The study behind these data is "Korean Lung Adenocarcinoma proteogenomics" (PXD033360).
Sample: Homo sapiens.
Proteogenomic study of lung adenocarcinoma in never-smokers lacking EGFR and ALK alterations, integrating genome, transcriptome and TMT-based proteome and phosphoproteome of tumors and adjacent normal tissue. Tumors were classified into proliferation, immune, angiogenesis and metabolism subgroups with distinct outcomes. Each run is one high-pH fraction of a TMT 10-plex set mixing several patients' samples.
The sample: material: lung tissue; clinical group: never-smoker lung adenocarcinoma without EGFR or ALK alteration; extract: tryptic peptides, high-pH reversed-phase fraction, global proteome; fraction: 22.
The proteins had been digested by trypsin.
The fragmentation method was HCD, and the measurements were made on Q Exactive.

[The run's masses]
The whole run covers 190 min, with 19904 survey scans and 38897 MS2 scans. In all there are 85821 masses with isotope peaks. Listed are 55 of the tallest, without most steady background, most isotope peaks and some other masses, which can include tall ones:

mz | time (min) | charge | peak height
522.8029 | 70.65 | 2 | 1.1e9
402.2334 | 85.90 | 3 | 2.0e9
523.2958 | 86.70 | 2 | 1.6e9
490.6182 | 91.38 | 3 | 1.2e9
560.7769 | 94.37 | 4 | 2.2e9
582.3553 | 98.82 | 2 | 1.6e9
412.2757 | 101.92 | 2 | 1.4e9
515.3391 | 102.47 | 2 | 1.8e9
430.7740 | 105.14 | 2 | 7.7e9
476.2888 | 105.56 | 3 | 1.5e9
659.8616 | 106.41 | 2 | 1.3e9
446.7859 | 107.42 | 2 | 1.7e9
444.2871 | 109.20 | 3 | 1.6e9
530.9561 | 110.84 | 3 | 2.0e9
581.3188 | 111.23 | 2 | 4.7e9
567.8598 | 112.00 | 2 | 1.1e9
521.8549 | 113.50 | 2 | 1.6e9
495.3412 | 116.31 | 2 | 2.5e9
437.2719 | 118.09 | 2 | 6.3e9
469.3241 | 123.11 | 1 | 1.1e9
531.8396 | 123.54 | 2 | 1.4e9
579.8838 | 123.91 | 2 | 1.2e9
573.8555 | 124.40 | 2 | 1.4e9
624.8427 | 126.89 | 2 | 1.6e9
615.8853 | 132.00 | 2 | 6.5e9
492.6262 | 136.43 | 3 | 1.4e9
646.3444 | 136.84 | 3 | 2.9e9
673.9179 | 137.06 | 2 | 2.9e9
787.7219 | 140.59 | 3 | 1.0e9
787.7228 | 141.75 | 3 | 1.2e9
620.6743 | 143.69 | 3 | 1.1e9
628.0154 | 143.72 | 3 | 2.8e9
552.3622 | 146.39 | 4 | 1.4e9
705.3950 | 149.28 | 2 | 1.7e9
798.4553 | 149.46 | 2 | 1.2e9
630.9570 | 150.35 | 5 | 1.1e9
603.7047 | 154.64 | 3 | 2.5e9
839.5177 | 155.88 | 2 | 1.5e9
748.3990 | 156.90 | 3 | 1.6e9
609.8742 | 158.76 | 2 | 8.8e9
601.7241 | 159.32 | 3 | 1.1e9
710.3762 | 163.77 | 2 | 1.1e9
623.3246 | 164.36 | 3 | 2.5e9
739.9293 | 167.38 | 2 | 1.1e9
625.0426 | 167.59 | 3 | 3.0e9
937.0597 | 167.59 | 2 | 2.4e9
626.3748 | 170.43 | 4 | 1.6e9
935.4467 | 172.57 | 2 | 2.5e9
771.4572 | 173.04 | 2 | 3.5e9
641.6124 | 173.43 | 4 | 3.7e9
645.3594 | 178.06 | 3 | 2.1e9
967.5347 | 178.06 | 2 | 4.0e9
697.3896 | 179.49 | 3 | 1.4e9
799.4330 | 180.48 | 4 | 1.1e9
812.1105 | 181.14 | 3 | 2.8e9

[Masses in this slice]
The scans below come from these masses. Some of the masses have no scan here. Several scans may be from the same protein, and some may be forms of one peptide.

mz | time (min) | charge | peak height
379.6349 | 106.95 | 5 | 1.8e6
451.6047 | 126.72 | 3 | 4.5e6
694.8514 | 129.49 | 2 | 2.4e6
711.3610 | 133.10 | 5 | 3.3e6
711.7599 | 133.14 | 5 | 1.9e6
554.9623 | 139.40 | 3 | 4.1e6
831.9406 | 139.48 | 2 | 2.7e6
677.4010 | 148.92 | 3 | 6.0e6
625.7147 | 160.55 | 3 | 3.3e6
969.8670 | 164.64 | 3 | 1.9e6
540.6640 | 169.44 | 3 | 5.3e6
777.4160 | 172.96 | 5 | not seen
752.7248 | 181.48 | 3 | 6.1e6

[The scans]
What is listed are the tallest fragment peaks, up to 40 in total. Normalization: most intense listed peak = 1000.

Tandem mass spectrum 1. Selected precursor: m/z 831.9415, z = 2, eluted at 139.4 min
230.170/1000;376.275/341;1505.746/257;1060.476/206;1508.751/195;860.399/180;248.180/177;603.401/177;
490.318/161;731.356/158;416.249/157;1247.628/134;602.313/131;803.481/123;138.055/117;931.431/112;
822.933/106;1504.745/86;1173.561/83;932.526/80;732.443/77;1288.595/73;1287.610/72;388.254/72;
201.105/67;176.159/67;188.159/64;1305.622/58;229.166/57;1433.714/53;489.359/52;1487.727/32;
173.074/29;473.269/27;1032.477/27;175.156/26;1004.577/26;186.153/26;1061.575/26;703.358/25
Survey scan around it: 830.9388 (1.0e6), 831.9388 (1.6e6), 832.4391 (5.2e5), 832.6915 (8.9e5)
Annotated peaks: {"376.28": "y1", "490.32": "y2", "603.40": "y3", "732.44": "y4", "803.48": "y5", "932.53": "y6", "1061.58": "y7", "1247.63": "y9", "416.25": "b1", "473.27": "b2", "602.31": "b3", "731.36": "b4", "860.40": "b5", "931.43": "b6", "1060.48": "b7", "1173.56": "b8", "1287.61": "b9", "388.25": "a1", "703.36": "a4", "1032.48": "a7", "822.93": "precursor-H2O++", "230.17": "whole tag"}
Matches:
* [TMT6plex]-WGEEEAELNK[TMT6plex]: 99%
Source protein: Cysteine--tRNA ligase, cytoplasmic (CARS1, P49589)

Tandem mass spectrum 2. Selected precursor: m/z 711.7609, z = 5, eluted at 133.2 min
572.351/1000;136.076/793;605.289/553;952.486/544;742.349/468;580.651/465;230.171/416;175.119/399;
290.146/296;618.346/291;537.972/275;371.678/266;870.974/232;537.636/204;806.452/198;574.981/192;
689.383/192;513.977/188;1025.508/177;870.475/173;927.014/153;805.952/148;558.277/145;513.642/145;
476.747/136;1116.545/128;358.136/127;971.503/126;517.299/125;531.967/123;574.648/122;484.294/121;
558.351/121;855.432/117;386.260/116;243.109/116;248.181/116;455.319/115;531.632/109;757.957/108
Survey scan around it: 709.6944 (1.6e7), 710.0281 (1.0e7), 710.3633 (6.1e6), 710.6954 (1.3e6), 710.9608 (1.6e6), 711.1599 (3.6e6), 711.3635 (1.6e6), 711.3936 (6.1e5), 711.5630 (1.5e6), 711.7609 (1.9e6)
Annotated peaks: {"175.12": "y1", "290.15": "y2", "605.29": "y5", "742.35": "y6", "371.68": "y6++", "855.43": "y7", "952.49": "y8", "476.75": "y8++", "558.28": "y9++", "517.30": "b2", "618.35": "b3", "689.38": "b4", "572.35": "b6++", "243.11": "internal-NQ", "358.14": "internal-NQD", "455.32": "internal-PK[TMT6plex]", "136.08": "immonium Y", "230.17": "whole tag"}
Matches:
* [TMT6plex]-WTTAPK[TMT6plex]PTM[Oxidation]ADELYNQDYPIHSVEDR isolated at M+3: 75%
* [TMT6plex]-WTTAPK[TMT6plex]P[Oxidation]TMADELYNQDYPIHSVEDR isolated at M+3: 15%
* anything else: 10%
Source protein: Glycine amidinotransferase, mitochondrial (GATM, P50440)

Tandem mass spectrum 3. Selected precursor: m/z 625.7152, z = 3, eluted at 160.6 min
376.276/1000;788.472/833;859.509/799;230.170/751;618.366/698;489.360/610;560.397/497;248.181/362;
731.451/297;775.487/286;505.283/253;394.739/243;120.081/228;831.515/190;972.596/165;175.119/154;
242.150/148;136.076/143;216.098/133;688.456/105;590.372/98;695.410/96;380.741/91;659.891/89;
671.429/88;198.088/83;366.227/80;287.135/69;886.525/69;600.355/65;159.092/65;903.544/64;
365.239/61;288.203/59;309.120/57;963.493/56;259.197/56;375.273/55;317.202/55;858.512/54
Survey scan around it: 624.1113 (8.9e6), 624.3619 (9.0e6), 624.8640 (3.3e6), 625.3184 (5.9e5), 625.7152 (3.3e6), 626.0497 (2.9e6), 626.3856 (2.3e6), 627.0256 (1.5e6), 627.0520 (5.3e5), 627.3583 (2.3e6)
Annotated peaks: {"376.28": "y1", "489.36": "y2", "560.40": "y3", "688.46": "y4", "775.49": "y5", "903.54": "y6", "317.20": "b1", "505.28": "b3", "618.37": "b4", "731.45": "b5", "788.47": "b6", "859.51": "b7", "972.60": "b8", "671.43": "y4-NH3", "886.53": "y6-NH3", "600.36": "b4-H2O", "590.37": "a4", "831.52": "a7", "198.09": "internal-QS-H2O", "216.10": "internal-QS", "242.15": "internal-LQ", "287.14": "internal-SQA", "230.17": "whole tag"}
Matches:
* [TMT6plex]-STSLLGALQSQAIK[TMT6plex]: 99%
Source protein: Vacuolar protein sorting-associated protein 54 (VPS54, Q9P1Q0)

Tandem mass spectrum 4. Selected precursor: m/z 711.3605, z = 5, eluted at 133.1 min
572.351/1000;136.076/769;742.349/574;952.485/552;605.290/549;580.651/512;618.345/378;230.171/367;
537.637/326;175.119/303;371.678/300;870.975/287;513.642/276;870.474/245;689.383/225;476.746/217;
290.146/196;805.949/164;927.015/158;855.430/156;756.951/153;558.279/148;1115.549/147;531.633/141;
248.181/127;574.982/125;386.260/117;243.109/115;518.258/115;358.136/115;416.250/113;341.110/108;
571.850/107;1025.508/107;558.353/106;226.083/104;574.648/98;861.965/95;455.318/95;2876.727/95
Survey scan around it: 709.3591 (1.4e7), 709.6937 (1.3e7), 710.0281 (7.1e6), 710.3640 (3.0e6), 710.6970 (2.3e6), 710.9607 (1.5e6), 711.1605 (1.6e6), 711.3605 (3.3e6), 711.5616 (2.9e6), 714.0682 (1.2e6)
Annotated peaks: {"175.12": "y1", "290.15": "y2", "518.26": "y4", "605.29": "y5", "742.35": "y6", "371.68": "y6++", "855.43": "y7", "952.49": "y8", "476.75": "y8++", "1115.55": "y9", "558.28": "y9++", "416.25": "b1", "618.35": "b3", "689.38": "b4", "572.35": "b6++", "243.11": "internal-NQ", "358.14": "internal-NQD", "455.32": "internal-PK[TMT6plex]", "136.08": "immonium Y", "230.17": "whole tag"}
Matches:
* [TMT6plex]-WTTAPK[TMT6plex]PTM[Oxidation]ADELYNQDYPIHSVEDR isolated at M+1: 75%
* [TMT6plex]-WTTAPK[TMT6plex]P[Oxidation]TMADELYNQDYPIHSVEDR isolated at M+1: 15%
* anything else: 10%
Source protein: Glycine amidinotransferase, mitochondrial (GATM, P50440)

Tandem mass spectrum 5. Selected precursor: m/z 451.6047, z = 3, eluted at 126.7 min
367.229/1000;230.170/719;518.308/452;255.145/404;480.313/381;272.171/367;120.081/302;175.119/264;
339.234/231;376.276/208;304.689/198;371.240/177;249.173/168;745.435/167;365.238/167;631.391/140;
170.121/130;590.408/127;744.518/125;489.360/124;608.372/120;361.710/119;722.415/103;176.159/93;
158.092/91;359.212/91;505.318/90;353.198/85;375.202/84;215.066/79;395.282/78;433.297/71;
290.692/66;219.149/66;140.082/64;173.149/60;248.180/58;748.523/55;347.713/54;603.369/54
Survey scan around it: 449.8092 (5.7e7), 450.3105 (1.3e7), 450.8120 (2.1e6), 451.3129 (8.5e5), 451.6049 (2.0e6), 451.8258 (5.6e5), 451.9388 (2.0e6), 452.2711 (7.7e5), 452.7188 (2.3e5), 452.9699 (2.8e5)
Annotated peaks: {"175.12": "y1", "272.17": "y2", "371.24": "y3", "518.31": "y4", "631.39": "y5", "745.44": "y6", "367.23": "b1", "480.31": "b2", "608.37": "b3", "304.69": "b3++", "722.42": "b4", "361.71": "b4++", "158.09": "y1-NH3", "255.15": "y2-NH3", "353.20": "b4-NH3++", "339.23": "a1", "375.20": "internal-NLF", "120.08": "immonium F", "230.17": "whole tag"}
Matches:
* [TMT6plex]-HLQNLFVPR: 99%
Source protein: Ral GTPase-activating protein subunit beta (RALGAPB, Q86X10)

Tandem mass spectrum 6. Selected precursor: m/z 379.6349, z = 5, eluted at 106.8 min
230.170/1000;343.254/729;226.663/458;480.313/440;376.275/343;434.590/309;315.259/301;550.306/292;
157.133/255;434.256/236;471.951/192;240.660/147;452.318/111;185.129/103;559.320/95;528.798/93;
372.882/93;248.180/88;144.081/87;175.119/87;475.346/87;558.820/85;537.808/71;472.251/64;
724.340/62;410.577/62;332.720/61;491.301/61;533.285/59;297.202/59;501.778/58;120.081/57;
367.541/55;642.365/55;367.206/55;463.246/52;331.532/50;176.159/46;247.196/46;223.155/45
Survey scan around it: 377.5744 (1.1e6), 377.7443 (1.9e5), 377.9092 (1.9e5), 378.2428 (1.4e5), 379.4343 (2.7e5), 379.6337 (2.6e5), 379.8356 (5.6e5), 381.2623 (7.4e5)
Annotated peaks: {"376.28": "y1", "491.30": "y2", "558.82": "y7++", "372.88": "y7+++", "410.58": "y8+++", "434.26": "y9+++", "471.95": "y10+++", "343.25": "b1", "480.31": "b2", "240.66": "b2++", "297.20": "b3++", "332.72": "b4++", "501.78": "y6-NH3++", "550.31": "y7-NH3++", "642.37": "y9-NH3++", "315.26": "a1", "452.32": "a2", "157.13": "internal-LA-CO", "185.13": "internal-LA", "230.17": "whole tag", "434.59": "y9+++ isotope", "559.32": "y7++ isotope"}
Matches:
* [TMT6plex]-LHLAIPTRRDDK[TMT6plex] isolated at M+1: 99%
Source protein: GTP-binding protein 4 (GTPBP4, Q9BZE4)

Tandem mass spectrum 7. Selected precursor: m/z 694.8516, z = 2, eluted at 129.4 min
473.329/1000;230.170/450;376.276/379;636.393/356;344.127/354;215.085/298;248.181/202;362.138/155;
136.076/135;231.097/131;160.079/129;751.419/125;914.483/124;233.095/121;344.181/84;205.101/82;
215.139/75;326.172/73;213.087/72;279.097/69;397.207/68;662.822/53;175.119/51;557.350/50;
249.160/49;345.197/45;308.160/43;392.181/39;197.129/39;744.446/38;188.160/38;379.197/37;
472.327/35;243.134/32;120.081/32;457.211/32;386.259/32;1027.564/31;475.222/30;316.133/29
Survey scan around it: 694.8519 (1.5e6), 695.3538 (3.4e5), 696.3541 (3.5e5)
Annotated peaks: {"376.28": "y1", "473.33": "y2", "636.39": "y3", "751.42": "y4", "914.48": "y5", "1027.56": "y6", "233.10": "b2", "362.14": "b3", "475.22": "b4", "215.09": "b2-H2O", "344.13": "b3-H2O", "457.21": "b4-H2O", "205.10": "a2", "213.09": "internal-TE-H2O", "215.14": "internal-EL-CO", "231.10": "internal-TE", "243.13": "internal-EL", "279.10": "internal-YD", "326.17": "internal-TEL-H2O", "344.18": "internal-TEL", "392.18": "internal-LYD", "136.08": "immonium Y", "230.17": "whole tag"}
Matches:
* MTELYDYPK[TMT6plex]: 99%
Source protein: Prolyl endopeptidase (PREP, P48147)

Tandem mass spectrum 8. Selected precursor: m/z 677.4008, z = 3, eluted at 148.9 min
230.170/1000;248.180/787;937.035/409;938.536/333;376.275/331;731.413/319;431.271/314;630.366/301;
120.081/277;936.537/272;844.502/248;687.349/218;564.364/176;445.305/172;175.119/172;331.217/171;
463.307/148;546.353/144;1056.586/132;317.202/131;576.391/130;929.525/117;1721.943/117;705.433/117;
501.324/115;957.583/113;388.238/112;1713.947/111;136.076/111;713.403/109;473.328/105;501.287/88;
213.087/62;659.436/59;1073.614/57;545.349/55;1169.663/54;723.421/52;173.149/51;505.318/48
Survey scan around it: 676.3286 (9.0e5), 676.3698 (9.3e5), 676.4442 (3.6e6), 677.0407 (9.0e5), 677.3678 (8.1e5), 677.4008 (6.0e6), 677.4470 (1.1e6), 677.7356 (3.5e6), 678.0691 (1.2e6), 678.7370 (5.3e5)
Annotated peaks: {"376.28": "y1", "463.31": "y2", "576.39": "y3", "705.43": "y4", "431.27": "y5++", "1073.61": "y7", "317.20": "b1", "388.24": "b2", "501.32": "b3", "630.37": "b4", "731.41": "b5", "844.50": "b6", "957.58": "b7", "1169.66": "b9", "1056.59": "y7-NH3", "713.40": "b5-H2O", "473.33": "a3", "230.17": "whole tag"}
Matches:
* [TMT6plex]-SALETILPDRELSK[TMT6plex]: 99%
Source protein: Ral GTPase-activating protein subunit beta (RALGAPB, Q86X10)

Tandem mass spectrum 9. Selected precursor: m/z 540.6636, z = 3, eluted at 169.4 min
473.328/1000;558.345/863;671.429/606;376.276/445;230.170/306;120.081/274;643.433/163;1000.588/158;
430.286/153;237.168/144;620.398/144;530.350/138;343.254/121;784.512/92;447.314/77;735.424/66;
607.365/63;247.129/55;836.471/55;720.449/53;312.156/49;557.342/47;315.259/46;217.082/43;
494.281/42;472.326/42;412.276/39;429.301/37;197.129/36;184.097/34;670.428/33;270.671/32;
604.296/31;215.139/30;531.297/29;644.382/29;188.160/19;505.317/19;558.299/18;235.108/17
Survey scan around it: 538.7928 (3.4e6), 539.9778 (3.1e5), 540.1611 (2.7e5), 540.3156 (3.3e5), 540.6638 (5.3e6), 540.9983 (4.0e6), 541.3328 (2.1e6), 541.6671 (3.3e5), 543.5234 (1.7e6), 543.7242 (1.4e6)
Annotated peaks: {"376.28": "y1", "473.33": "y2", "237.17": "y2++", "620.40": "y3", "735.42": "y4", "836.47": "y5", "343.25": "b1", "430.29": "b2", "558.35": "b3", "671.43": "b4", "784.51": "b5", "1000.59": "b7", "412.28": "b2-H2O", "315.26": "a1", "530.35": "a3", "643.43": "a4", "197.13": "internal-LT-H2O", "215.14": "internal-LT", "217.08": "internal-TD", "120.08": "immonium F", "230.17": "whole tag"}
Matches:
* [TMT6plex]-LSQILTDFPK[TMT6plex]: 99%
Source protein: GTP-binding protein 4 (GTPBP4, Q9BZE4)

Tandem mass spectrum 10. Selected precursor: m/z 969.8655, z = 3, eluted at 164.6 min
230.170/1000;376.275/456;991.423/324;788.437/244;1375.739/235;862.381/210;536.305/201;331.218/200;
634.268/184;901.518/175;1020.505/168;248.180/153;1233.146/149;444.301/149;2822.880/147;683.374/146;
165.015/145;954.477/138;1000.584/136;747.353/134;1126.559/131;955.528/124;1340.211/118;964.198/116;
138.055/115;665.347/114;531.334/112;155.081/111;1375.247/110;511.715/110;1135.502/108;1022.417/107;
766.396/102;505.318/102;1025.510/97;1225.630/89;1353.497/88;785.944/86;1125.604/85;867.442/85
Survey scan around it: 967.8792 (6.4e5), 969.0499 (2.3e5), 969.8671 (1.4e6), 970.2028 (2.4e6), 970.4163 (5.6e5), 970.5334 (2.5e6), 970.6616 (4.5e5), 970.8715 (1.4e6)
Annotated peaks: {"376.28": "y1", "505.32": "y2", "665.35": "y3", "766.40": "y4", "867.44": "y5", "954.48": "y6", "1025.51": "y7", "1126.56": "y8", "1225.63": "y9", "331.22": "b1", "444.30": "b2", "531.33": "b3", "788.44": "b5", "901.52": "b6", "1000.58": "b7", "964.20": "precursor-NH3+++", "230.17": "whole tag"}
Matches:
* [TMT6plex]-TLSQELVNLRGELVTASTTC[Carbamidomethyl]EK[TMT6plex]: 99%
Source protein: Microtubule-associated tumor suppressor 1 (MTUS1, Q9ULD2)

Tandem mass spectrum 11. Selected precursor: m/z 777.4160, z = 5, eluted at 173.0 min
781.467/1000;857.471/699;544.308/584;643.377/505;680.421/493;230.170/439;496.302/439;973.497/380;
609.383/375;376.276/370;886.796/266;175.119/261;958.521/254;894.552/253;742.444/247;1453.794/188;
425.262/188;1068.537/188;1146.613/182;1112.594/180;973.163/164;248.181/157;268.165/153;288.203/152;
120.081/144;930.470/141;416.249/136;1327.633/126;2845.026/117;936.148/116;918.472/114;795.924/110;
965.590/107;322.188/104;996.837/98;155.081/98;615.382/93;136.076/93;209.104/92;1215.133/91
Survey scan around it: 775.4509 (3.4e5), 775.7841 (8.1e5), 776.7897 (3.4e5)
Annotated peaks: {"175.12": "y1", "288.20": "y2", "425.26": "y3", "496.30": "y4", "609.38": "y5", "680.42": "y6", "781.47": "y7", "894.55": "y8", "965.59": "y9", "1146.61": "y20++", "1215.13": "y21++", "416.25": "b1", "544.31": "b2", "643.38": "b3", "742.44": "b4", "857.47": "b5", "958.52": "b6", "1112.59": "b8", "1453.79": "b11", "795.92": "b12++", "886.80": "b21+++", "930.47": "b22+++", "973.16": "b23+++", "996.84": "b24+++", "615.38": "a3", "155.08": "internal-PG", "209.10": "internal-AH", "268.17": "internal-PGI", "322.19": "internal-LAH", "230.17": "whole tag", "973.50": "b23+++ isotope"}
Matches:
* [TMT6plex]-WQVVDTPGILDHPLEDRNTIEMQAITALAHLR isolated at M+1: 98%
Source protein: GTP-binding protein 4 (GTPBP4, Q9BZE4)

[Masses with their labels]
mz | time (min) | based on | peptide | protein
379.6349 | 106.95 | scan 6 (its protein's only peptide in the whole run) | [TMT6plex]-LHLAIPTRRDDK[TMT6plex] isolated at M+1 | GTPBP4 (rests on one peptide)
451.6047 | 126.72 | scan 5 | [TMT6plex]-HLQNLFVPR | RALGAPB
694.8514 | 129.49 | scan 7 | MTELYDYPK[TMT6plex] | PREP
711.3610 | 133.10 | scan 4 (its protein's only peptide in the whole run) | [TMT6plex]-WTTAPK[TMT6plex]PTM[Oxidation]ADELYNQDYPIHSVEDR isolated at M+1 (site uncertain) | GATM (rests on one peptide)
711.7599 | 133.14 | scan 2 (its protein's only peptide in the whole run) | [TMT6plex]-WTTAPK[TMT6plex]PTM[Oxidation]ADELYNQDYPIHSVEDR isolated at M+3 (site uncertain) | GATM (rests on one peptide)
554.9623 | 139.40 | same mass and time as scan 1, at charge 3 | [TMT6plex]-WGEEEAELNK[TMT6plex] | CARS1
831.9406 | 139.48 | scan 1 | [TMT6plex]-WGEEEAELNK[TMT6plex] | CARS1
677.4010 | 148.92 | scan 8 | [TMT6plex]-SALETILPDRELSK[TMT6plex] | RALGAPB
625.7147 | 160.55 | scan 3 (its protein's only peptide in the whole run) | [TMT6plex]-STSLLGALQSQAIK[TMT6plex] | VPS54 (rests on one peptide)
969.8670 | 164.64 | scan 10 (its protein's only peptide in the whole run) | [TMT6plex]-TLSQELVNLRGELVTASTTC[Carbamidomethyl]EK[TMT6plex] | MTUS1 (rests on one peptide)
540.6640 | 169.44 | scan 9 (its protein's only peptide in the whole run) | [TMT6plex]-LSQILTDFPK[TMT6plex] | GTPBP4 (rests on one peptide)
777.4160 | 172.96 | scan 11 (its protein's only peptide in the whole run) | [TMT6plex]-WQVVDTPGILDHPLEDRNTIEMQAITALAHLR isolated at M+1 | GTPBP4 (rests on one peptide)
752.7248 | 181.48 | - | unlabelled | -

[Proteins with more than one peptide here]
- Scans 5 and 8: 2 peptides of Ral GTPase-activating protein subunit beta (RALGAPB, Q86X10). These scans cover residues 122-130 and 587-600 of its 1494 residues.
- Scans 6, 9 and 11: 3 peptides of GTP-binding protein 4 (GTPBP4, Q9BZE4). These scans cover residues 62-71, 217-248 and 360-371 of its 634 residues.